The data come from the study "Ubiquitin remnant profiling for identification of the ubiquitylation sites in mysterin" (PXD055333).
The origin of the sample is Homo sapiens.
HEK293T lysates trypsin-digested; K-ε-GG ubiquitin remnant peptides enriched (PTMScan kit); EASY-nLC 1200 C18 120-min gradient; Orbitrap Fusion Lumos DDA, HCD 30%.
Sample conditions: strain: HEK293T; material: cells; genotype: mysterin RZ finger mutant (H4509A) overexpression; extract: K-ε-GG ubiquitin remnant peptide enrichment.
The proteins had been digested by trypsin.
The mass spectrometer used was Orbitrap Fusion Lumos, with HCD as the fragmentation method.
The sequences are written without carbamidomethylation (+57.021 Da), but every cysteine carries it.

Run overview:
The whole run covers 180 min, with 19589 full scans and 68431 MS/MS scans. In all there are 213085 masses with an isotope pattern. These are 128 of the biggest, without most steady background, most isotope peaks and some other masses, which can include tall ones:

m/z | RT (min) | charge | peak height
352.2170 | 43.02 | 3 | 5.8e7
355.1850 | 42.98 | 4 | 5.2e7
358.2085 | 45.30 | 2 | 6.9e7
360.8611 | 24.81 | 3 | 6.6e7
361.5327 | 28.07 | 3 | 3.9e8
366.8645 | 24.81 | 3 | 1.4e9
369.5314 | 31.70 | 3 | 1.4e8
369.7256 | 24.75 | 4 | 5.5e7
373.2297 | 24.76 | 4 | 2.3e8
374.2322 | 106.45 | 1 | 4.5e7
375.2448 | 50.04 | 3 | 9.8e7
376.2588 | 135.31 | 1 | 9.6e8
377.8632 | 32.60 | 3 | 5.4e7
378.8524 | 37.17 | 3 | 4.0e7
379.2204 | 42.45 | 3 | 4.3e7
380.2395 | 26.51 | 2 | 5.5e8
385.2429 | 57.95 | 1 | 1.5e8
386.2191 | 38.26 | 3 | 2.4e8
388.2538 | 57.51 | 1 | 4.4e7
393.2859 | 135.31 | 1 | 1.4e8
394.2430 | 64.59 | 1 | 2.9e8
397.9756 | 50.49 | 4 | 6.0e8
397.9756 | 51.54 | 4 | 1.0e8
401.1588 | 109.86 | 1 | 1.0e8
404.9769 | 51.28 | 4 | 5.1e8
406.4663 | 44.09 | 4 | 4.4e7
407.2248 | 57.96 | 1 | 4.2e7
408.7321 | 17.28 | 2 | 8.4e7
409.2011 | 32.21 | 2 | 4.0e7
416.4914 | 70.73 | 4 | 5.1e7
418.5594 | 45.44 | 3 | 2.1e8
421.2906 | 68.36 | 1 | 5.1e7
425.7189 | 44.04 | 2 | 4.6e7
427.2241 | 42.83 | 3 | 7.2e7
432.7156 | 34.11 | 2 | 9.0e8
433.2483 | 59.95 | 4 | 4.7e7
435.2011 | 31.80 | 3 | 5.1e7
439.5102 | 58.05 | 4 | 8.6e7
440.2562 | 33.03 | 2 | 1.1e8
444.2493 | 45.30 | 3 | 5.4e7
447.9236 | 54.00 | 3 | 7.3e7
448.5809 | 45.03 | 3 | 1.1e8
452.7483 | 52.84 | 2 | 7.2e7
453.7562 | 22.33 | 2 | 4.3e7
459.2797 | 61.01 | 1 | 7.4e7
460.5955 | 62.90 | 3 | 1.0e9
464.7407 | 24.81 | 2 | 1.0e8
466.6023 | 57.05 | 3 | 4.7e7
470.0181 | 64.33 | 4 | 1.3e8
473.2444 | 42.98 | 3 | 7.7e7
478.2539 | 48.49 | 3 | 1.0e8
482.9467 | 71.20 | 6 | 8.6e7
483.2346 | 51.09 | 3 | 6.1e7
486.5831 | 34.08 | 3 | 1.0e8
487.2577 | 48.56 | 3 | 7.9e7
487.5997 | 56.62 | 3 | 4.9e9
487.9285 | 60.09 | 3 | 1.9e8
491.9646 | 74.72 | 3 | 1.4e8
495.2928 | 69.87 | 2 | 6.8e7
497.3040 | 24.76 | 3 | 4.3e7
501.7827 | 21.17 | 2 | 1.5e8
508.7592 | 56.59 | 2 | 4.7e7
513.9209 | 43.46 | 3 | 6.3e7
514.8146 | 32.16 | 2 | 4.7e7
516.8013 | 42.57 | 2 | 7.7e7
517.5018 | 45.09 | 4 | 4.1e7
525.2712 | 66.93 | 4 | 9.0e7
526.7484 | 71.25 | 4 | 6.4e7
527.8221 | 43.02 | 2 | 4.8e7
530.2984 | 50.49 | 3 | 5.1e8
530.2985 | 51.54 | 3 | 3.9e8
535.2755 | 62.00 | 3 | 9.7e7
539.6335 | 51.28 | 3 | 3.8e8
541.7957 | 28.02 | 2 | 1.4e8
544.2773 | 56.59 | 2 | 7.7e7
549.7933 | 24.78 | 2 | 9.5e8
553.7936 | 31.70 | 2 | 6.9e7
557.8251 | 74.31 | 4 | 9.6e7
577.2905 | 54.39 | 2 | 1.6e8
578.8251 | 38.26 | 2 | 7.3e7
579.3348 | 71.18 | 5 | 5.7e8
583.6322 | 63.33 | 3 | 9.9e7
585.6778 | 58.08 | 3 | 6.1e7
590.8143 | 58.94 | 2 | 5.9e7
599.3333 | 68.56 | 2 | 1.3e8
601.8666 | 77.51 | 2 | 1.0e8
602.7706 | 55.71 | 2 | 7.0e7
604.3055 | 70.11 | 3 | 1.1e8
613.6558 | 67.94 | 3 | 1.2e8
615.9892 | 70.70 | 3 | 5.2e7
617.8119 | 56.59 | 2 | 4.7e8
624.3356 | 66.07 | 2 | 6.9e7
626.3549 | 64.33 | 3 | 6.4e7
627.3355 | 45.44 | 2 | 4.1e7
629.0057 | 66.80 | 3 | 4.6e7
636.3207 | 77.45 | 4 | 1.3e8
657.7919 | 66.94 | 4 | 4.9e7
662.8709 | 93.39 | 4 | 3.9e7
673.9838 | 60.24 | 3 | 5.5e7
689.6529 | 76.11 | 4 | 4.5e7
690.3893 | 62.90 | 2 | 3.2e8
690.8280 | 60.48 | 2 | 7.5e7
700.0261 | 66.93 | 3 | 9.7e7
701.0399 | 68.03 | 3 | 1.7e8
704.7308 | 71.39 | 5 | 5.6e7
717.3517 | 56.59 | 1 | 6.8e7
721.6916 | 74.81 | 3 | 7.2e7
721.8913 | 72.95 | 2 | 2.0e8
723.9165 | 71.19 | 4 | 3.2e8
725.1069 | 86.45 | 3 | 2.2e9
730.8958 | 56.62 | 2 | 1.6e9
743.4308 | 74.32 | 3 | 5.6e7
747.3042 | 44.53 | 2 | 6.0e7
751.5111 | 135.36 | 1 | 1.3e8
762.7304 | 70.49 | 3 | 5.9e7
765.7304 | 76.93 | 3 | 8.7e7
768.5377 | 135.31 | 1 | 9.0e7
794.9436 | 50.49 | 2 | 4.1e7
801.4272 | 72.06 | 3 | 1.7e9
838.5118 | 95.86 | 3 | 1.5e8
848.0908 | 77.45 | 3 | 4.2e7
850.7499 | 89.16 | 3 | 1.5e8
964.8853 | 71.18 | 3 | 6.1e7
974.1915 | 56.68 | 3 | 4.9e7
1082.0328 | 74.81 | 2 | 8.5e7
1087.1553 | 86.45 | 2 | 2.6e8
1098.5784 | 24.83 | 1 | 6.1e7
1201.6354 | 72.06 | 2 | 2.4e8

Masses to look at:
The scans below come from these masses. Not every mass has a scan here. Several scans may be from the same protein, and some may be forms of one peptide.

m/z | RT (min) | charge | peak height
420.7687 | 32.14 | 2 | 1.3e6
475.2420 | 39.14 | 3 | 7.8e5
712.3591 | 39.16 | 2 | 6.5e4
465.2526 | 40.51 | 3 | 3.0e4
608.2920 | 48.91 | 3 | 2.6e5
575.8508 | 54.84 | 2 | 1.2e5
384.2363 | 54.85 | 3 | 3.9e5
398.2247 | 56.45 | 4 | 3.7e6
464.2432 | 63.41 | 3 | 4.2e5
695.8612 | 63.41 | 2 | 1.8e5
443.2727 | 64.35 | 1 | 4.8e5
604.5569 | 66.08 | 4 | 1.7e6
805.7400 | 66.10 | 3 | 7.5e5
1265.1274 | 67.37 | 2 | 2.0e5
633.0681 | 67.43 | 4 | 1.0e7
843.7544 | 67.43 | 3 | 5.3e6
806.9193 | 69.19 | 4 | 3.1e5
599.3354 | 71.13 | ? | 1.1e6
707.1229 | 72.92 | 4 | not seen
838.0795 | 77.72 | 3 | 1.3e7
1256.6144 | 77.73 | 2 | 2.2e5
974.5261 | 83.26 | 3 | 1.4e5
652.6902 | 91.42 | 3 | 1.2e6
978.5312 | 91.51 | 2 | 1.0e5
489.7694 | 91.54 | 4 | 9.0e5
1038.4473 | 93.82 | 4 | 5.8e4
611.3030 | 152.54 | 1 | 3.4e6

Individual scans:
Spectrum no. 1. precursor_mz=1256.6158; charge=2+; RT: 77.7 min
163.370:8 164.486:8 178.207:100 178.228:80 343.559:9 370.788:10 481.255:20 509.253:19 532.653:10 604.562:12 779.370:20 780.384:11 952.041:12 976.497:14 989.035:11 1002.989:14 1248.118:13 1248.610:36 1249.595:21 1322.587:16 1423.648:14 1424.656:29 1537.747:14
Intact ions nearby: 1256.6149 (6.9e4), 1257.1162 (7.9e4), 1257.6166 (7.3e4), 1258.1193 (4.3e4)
Proposed peptide: (-17.03)-QLFHPEQLITGK(+114.04)EDAANNYAR
Confidence in the match: 0.90
Protein: Tubulin alpha-1A chain (TUBA1A, Q71U36) (or a close relative)
Peak assignments: 481.255 a4 | 509.253 b4 | 779.370 y7 | 976.497 b8 | 1248.118 precursor-NH3++ | 1248.610 precursor-NH3++ isotope | 1322.587 y11 | 1423.648 y12

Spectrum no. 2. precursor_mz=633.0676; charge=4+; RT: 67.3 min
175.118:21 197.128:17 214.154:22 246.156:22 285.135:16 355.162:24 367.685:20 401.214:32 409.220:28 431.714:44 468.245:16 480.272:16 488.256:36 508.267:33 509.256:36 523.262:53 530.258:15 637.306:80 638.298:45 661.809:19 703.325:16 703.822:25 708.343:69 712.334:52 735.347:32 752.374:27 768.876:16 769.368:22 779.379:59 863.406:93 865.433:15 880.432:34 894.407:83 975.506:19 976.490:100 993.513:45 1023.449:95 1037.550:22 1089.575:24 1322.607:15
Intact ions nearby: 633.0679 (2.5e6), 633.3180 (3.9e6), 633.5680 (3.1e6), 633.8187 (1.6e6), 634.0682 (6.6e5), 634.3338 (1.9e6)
Against scan 1, this peptide measures about 17.02 Da heavier. The peaks in common include that scan's y7 and y11. Moved by the same mass: scan 1's b8 to 993.513.
Proposed peptide: QLFHPEQLITGK(+114.04)EDAANNYAR
Confidence in the match: 0.99
Protein: Tubulin alpha-1A chain (TUBA1A, Q71U36) (or a close relative)
Peak assignments: 175.118 y1 | 214.154 a2 | 246.156 y2 | 285.135 int. FH | 355.162 int. PEQ | 367.685 b6-H2O++ | 401.214 int. TGK(+114.04) | 409.220 y3 | 431.714 b7-H2O++ | 468.245 int. PEQL | 488.256 b8-H2O++ | 508.267 b4-H2O | 509.256 b4-NH3 | 523.262 y4 | 530.258 int. TGK(+114.04)E | 637.306 y5 | 661.809 y11++ | 703.325 y12-H2O++ | 703.822 y12-NH3++ | 708.343 y6 | 712.334 y12++ | 735.347 b6-NH3 | 752.374 b6 | 768.876 y13++ | 779.379 y7 | 863.406 b7-NH3 | 880.432 b7 | 894.407 y8 | 975.506 b8-H2O | 976.490 b8-NH3 | 993.513 b8 | 1023.449 y9 | 1089.575 b9-NH3 | 1322.607 y11

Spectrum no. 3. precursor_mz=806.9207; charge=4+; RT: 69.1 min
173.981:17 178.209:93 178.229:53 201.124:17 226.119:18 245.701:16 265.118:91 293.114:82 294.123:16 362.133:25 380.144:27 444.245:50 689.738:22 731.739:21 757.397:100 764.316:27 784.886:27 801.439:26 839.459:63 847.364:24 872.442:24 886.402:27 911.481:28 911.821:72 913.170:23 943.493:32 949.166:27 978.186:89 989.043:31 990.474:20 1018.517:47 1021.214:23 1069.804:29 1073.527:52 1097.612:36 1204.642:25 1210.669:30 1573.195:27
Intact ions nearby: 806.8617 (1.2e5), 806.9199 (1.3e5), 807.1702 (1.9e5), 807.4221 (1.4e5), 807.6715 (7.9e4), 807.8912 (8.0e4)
Proposed peptide: YESLTDPSK(+114.04)LDSGKELHINLIPNKQDR
Confidence in the match: 0.65
Alternative assignments: YESLTDPSKLDSGK(+114.04)ELHINLIPNKQDR (prob. 0.20)
Same sequence; the site is what is uncertain.
Protein: Heat shock protein HSP 90-alpha (HSP90AA1, P07900)
Peak assignments for the leading candidate: 201.124 int. SL | 265.118 a2 | 293.114 b2 | 362.133 b3-H2O | 380.144 b3 | 757.397 y6 | 839.459 y21+++ | 911.481 y23+++ | 911.821 y23+++ isotope | 949.166 y24+++ | 978.186 y25+++ | 989.043 y17++ | 1021.214 y26+++ | 1097.612 y9 | 1210.669 y10

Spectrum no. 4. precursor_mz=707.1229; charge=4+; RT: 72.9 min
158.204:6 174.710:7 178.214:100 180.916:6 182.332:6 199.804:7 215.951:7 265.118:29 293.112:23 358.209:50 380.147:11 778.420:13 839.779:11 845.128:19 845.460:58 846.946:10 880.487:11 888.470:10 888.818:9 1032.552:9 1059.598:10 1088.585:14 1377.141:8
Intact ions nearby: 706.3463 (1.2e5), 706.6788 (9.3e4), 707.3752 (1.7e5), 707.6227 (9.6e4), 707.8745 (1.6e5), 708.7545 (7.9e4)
Proposed peptide: YESLTDPSKLDSGK(+114.04)ELHINLIPNK
Confidence in the match: 0.30
Alternative assignments: YESLTDPSK(+114.04)LDSGKELHINLIPNK (prob. 0.30); other (prob. 0.40)
Same sequence; the site is what is uncertain.
Protein: Heat shock protein HSP 90-alpha (HSP90AA1, P07900) (or a close relative), if the peptide is right
Peak assignments for the leading candidate: 265.118 a2 | 293.112 b2 | 358.209 y3 | 380.147 b3 | 778.420 y20+++ | 845.128 y22+++

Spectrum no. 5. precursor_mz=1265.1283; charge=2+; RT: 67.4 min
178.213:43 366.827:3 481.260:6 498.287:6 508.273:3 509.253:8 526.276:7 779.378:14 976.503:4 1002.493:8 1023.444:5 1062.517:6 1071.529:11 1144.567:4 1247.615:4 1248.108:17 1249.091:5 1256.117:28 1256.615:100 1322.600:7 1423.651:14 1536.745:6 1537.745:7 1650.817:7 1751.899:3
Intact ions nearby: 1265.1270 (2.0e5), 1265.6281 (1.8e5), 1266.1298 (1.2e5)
Same neutral mass as scan 2, in a different charge state and at about the same time. The peaks in common include scan 2's y7, y9 and y11.
Proposed peptide: QLFHPEQLITGK(+114.04)EDAANNYAR
Confidence in the match: 0.90
Protein: Tubulin alpha-1A chain (TUBA1A, Q71U36) (or a close relative)
Peak assignments: 508.273 b4-H2O | 509.253 b4-NH3 | 526.276 b4 | 779.378 y7 | 976.503 b8-NH3 | 1002.493 y17++ | 1023.444 y9 | 1062.517 y18-NH3++ | 1144.567 y19++ | 1256.117 precursor-H2O++ | 1256.615 precursor-NH3++ | 1322.600 y11 | 1423.651 y12 | 1536.745 y13 | 1537.745 y13 isotope

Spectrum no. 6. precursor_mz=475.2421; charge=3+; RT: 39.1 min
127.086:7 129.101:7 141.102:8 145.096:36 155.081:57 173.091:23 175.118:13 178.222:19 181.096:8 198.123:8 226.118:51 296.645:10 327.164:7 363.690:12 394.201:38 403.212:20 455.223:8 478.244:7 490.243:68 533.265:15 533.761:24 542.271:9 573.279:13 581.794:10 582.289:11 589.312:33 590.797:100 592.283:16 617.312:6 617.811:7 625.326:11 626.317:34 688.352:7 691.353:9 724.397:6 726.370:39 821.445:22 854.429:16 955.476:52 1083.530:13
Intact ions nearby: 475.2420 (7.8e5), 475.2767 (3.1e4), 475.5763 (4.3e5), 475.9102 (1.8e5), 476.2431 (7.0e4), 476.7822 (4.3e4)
Proposed peptide: ATAPQTQHVSPMR
Confidence in the match: 0.99
Protein: Elongation factor 1-delta (EEF1D, P29692)
Peak assignments: 145.096 a2 | 155.081 b2-H2O | 173.091 b2 | 175.118 y1 | 226.118 b3-H2O | 327.164 int. PQT | 363.690 y6++ | 394.201 y10+++ | 403.212 y3 | 455.223 int. PQTQ | 478.244 y8++ | 490.243 y4 | 533.265 y9-H2O++ | 533.761 y9-NH3++ | 542.271 y9++ | 581.794 y10-H2O++ | 582.289 y10-NH3++ | 589.312 y5 | 590.797 y10++ | 592.283 int. PQTQH | 617.312 y11-H2O++ | 617.811 y11-H2O++ isotope | 626.317 y11++ | 691.353 int. PQTQHV | 726.370 y6 | 854.429 y7 | 955.476 y8 | 1083.530 y9

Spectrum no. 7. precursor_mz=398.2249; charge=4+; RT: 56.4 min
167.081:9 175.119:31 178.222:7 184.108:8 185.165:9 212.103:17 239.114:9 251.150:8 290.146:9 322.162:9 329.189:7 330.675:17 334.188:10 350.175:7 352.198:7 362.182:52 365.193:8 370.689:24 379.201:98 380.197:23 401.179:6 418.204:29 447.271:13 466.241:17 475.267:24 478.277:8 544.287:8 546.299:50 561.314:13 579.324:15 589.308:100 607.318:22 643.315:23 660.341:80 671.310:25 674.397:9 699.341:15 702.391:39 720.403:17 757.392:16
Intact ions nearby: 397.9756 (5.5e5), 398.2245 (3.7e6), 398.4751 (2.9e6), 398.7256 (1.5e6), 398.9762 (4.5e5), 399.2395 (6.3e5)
Proposed peptide: ELHINLIPNKQDR
Confidence in the match: 0.99
Protein: Heat shock protein HSP 90-alpha (HSP90AA1, P07900)
Peak assignments: 175.119 y1 | 184.108 int. PN-CO | 212.103 int. PN | 251.150 int. LH | 290.146 y2 | 322.162 y5-NH3++ | 330.675 y5++ | 352.198 a3 | 362.182 b3-H2O | 365.193 int. HIN | 370.689 y6-NH3++ | 379.201 y6++ | 380.197 b3 | 401.179 y3-NH3 | 418.204 y3 | 475.267 b4-H2O | 478.277 int. LHIN | 546.299 y4 | 579.324 a5 | 589.308 b5-H2O | 607.318 b5 | 643.315 y5-NH3 | 660.341 y5 | 702.391 b6-H2O | 720.403 b6 | 757.392 y6

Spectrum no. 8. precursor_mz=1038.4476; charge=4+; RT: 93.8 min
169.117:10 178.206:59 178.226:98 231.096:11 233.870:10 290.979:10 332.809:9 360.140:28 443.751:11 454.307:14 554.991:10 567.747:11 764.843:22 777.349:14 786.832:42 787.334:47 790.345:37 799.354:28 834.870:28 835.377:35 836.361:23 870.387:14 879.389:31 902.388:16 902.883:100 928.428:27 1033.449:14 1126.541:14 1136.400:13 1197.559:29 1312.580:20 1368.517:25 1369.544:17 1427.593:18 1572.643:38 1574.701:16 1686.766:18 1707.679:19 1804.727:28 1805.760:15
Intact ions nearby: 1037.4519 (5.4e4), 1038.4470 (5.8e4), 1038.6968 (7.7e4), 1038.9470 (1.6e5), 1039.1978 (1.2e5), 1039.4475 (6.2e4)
Proposed peptide: LGLGIDEDDPTADDTSAAVTEEMPPLEGDDDTSRMEEVD
Confidence in the match: 0.90
Protein: Heat shock protein HSP 90-alpha (HSP90AA1, P07900)
Peak assignments: 360.140 int. TEE | 454.307 b5 | 902.883 y16++ | 928.428 b9 | 1126.541 b11 | 1197.559 b12 | 1312.580 b13 | 1368.517 y12 | 1427.593 b14 | 1686.766 b17 | 1707.679 y15 | 1804.727 y16

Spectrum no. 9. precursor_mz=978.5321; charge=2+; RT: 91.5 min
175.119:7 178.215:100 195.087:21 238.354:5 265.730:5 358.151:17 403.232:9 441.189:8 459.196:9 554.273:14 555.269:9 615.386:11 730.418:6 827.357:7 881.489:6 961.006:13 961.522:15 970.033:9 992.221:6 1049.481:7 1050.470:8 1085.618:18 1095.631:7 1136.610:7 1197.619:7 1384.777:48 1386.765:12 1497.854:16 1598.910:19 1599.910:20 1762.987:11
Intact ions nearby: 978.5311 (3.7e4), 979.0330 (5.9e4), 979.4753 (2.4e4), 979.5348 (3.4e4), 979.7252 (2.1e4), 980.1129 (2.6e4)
Proposed peptide: GHYTIGK(+114.04)EIIDLVLDR
Confidence in the match: 0.99
Protein: Tubulin alpha-1A chain (TUBA1A, Q71U36) (or a close relative)
Peak assignments: 175.119 y1 | 195.087 b2 | 358.151 b3 | 403.232 y3 | 441.189 b4-H2O | 459.196 b4 | 554.273 b5-H2O | 615.386 y5 | 881.489 y14++ | 1085.618 y9 | 1384.777 y11 | 1497.854 y12 | 1598.910 y13 | 1599.910 y13 isotope

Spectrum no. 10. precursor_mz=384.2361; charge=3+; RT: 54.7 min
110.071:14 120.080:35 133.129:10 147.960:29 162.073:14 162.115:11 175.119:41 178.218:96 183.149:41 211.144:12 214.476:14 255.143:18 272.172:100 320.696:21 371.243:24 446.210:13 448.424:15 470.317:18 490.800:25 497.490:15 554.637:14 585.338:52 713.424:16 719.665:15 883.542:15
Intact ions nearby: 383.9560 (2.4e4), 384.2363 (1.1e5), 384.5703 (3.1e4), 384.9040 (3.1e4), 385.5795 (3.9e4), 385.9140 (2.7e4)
Proposed peptide: IPLK(+114.04)DVVPR
Confidence in the match: 0.99
Protein: Tyrosine-protein kinase CSK (CSK, P41240)
Peak assignments: 175.119 y1 | 183.149 a2 | 211.144 b2 | 255.143 y2-NH3 | 272.172 y2 | 371.243 y3 | 470.317 y4 | 585.338 y5

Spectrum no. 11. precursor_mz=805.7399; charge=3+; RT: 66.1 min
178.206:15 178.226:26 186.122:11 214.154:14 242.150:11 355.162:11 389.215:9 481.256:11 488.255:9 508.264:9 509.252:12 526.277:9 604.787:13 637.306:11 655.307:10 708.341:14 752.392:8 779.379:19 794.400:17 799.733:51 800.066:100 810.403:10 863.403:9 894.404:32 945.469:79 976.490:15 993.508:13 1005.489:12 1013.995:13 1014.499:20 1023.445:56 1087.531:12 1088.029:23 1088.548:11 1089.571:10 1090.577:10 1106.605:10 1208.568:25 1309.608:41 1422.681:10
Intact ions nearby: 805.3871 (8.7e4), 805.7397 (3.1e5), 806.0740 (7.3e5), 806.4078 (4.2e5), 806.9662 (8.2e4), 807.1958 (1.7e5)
Compared with scan 2, this peptide measures about 114.04 Da lighter. The peaks in common include scan 2's b8, y5, y6, y7, y8 and y9. Moved by the same mass, divided by the ion's charge: scan 2's y11 to 1208.568, y11++ to 604.787, y12++ to 655.307.
Proposed peptide: QLFHPEQLITGKEDAANNYAR
Confidence in the match: 0.99
Protein: Tubulin alpha-1A chain (TUBA1A, Q71U36) (or a close relative)
Peak assignments: 186.122 int. GK | 214.154 a2 | 242.150 b2 | 355.162 int. PEQ | 389.215 b3 | 488.255 b8-H2O++ | 508.264 b4-H2O | 509.252 b4-NH3 | 526.277 b4 | 604.787 y11++ | 637.306 y5 | 655.307 y12++ | 708.341 y6 | 752.392 b13-H2O++ | 779.379 y7 | 799.733 precursor-H2O+++ | 800.066 precursor-NH3+++ | 810.403 b14-NH3++ | 863.403 b7-NH3 | 894.404 y8 | 945.469 y17++ | 976.490 b8-NH3 | 993.508 b8 | 1005.489 y18-NH3++ | 1013.995 y18++ | 1014.499 y18++ isotope | 1023.445 y9 | 1087.531 y19++ | 1088.029 y19++ isotope | 1089.571 b9-NH3 | 1090.577 b9-NH3 isotope | 1106.605 b9 | 1208.568 y11 | 1309.608 y12 | 1422.681 y13

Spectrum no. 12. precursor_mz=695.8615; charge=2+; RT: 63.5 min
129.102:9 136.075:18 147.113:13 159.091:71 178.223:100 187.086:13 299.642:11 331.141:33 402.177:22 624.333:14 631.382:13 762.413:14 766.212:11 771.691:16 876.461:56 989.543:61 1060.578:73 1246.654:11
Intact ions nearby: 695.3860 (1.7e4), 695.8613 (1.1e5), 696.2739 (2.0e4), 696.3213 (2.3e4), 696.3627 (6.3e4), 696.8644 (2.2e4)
Proposed peptide: SGWALNMK(+114.04)ELK
Confidence in the match: 0.99
Protein: Tyrosine-protein kinase CSK (CSK, P41240)
Peak assignments: 129.102 y1-H2O | 147.113 y1 | 159.091 imm W | 331.141 b3 | 402.177 b4 | 631.382 y4 | 762.413 y5 | 876.461 y6 | 989.543 y7 | 1060.578 y8 | 1246.654 y9

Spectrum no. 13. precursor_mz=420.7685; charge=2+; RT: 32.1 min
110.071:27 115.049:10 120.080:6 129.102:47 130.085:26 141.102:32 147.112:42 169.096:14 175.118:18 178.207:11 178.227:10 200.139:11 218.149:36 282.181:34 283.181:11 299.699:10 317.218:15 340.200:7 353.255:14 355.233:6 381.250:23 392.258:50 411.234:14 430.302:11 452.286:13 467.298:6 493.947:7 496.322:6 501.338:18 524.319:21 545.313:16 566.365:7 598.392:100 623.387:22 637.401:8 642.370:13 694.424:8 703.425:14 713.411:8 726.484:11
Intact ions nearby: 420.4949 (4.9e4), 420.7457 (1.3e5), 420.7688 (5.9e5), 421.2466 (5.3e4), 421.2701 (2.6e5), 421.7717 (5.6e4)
Proposed peptide: K(+114.04)PALVAK
Confidence in the match: 0.99
Protein: Elongation factor 1-delta (EEF1D, P29692) (or a close relative)
Peak assignments: 129.102 y1-H2O | 130.085 y1-NH3 | 141.102 int. PA-CO | 147.112 y1 | 169.096 int. PA | 200.139 y2-H2O | 218.149 y2 | 282.181 int. PAL | 299.699 y6++ | 317.218 y3 | 340.200 b2 | 355.233 int. ALVA | 381.250 int. PALV | 411.234 b3 | 430.302 y4 | 452.286 int. PALVA | 496.322 a4 | 501.338 y5 | 524.319 b4 | 598.392 y6 | 623.387 b5 | 694.424 b6

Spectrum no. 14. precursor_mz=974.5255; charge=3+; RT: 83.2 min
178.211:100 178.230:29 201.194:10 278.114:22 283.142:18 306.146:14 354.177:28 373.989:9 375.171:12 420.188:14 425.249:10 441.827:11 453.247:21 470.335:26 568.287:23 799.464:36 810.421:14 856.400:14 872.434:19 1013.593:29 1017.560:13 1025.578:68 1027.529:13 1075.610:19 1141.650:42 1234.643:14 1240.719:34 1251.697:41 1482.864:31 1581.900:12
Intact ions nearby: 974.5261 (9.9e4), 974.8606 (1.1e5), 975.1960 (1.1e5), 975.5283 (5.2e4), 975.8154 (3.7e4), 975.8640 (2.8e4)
Proposed peptide: AAYNPGQAVPWNAVK(+114.04)VQTLSNQPLLK
Confidence in the match: 0.90
Protein: Cell cycle and apoptosis regulator protein 2 (CCAR2, Q8N163)
Peak assignments: 278.114 int. YN | 283.142 int. PGQ | 306.146 b3 | 354.177 int. PGQA | 420.188 b4 | 453.247 int. NQPL | 470.335 y4 | 568.287 int. PWNAV | 799.464 y7 | 872.434 b9 | 1013.593 y9 | 1025.578 y17++ | 1141.650 y10 | 1240.719 y11 | 1251.697 y22++ | 1482.864 y12

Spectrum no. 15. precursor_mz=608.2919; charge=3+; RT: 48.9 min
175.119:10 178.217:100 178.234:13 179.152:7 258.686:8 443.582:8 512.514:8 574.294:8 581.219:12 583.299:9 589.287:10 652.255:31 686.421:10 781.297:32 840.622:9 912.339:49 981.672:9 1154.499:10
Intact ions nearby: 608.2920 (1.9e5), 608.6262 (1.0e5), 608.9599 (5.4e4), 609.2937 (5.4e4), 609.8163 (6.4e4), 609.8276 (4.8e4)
Proposed peptide: KAVEQLK(+114.04)MEACMDR
Confidence in the match: 0.60
Alternative assignments: K(+114.04)AVEQLKMEACMDR (prob. 0.30)
Same sequence; the site is what is uncertain.
Protein: Guanine nucleotide-binding protein G(I)/G(S)/G(O) subunit gamma-4 (GNG4, P50150)
Peak assignments for the leading candidate: 175.119 y1 | 581.219 y4 | 652.255 y5 | 781.297 y6 | 912.339 y7

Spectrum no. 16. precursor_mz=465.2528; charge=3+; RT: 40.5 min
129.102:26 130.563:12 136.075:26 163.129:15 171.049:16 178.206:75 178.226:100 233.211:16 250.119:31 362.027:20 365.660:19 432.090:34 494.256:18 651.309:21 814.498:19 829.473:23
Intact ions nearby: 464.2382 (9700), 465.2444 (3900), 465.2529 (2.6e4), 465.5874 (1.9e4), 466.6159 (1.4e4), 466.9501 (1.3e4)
Proposed peptide: no peptide assigned

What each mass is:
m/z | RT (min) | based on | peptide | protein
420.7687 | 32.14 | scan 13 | K(+114.04)PALVAK | EEF1D (or a close relative)
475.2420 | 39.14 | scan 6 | ATAPQTQHVSPMR | EEF1D
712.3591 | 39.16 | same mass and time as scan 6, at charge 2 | ATAPQTQHVSPMR | EEF1D
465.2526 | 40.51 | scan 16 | unknown | -
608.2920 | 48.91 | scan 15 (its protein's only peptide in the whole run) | KAVEQLK(+114.04)MEACMDR (site uncertain) | GNG4 (rests on one peptide)
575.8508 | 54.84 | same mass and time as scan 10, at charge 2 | IPLK(+114.04)DVVPR | CSK
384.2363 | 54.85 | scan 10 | IPLK(+114.04)DVVPR | CSK
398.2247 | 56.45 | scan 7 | ELHINLIPNKQDR | HSP90AA1
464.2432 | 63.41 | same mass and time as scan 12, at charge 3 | SGWALNMK(+114.04)ELK | CSK
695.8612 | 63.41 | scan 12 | SGWALNMK(+114.04)ELK | CSK
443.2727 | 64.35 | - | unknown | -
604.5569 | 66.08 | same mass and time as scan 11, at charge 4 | QLFHPEQLITGKEDAANNYAR | TUBA1A (or a close relative)
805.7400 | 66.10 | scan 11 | QLFHPEQLITGKEDAANNYAR | TUBA1A (or a close relative)
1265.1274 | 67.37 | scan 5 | QLFHPEQLITGK(+114.04)EDAANNYAR | TUBA1A (or a close relative)
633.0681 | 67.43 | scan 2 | QLFHPEQLITGK(+114.04)EDAANNYAR | TUBA1A (or a close relative)
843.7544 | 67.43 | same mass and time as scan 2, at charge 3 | QLFHPEQLITGK(+114.04)EDAANNYAR | TUBA1A (or a close relative)
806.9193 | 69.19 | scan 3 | YESLTDPSK(+114.04)LDSGKELHINLIPNKQDR (site uncertain) | HSP90AA1
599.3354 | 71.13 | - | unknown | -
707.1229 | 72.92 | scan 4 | YESLTDPSKLDSGK(+114.04)ELHINLIPNK (only a guess) | HSP90AA1 (or a close relative), if the peptide is right
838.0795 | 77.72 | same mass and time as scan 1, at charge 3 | (-17.03)-QLFHPEQLITGK(+114.04)EDAANNYAR | TUBA1A (or a close relative)
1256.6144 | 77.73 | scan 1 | (-17.03)-QLFHPEQLITGK(+114.04)EDAANNYAR | TUBA1A (or a close relative)
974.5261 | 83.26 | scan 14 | AAYNPGQAVPWNAVK(+114.04)VQTLSNQPLLK | CCAR2
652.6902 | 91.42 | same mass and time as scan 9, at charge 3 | GHYTIGK(+114.04)EIIDLVLDR | TUBA1A (or a close relative)
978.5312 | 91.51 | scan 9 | GHYTIGK(+114.04)EIIDLVLDR | TUBA1A (or a close relative)
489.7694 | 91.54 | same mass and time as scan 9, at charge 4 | GHYTIGK(+114.04)EIIDLVLDR | TUBA1A (or a close relative)
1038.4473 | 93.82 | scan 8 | LGLGIDEDDPTADDTSAAVTEEMPPLEGDDDTSRMEEVD | HSP90AA1
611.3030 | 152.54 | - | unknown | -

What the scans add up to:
- Scans 1, 2, 5, 9 and 11: 2 peptides of Tubulin alpha-1A chain (TUBA1A, Q71U36). These scans cover residues 85-121 of its 451 residues. Each could also come from a close relative.
- Scans 3, 7 and 8: 3 peptides of Heat shock protein HSP 90-alpha (HSP90AA1, P07900). These scans cover residues 61-87 and 694-732 of its 732 residues. Scan 4 may belong here too.
- Scans 6 and 13: 2 peptides of Elongation factor 1-delta (EEF1D, P29692). These scans cover residues 124-136 and 189-195 of its 281 residues. 1 of the peptides could also come from a close relative.
- Scans 10 and 12: 2 peptides of Tyrosine-protein kinase CSK (CSK, P41240). These scans cover residues 186-196 and 390-398 of its 450 residues.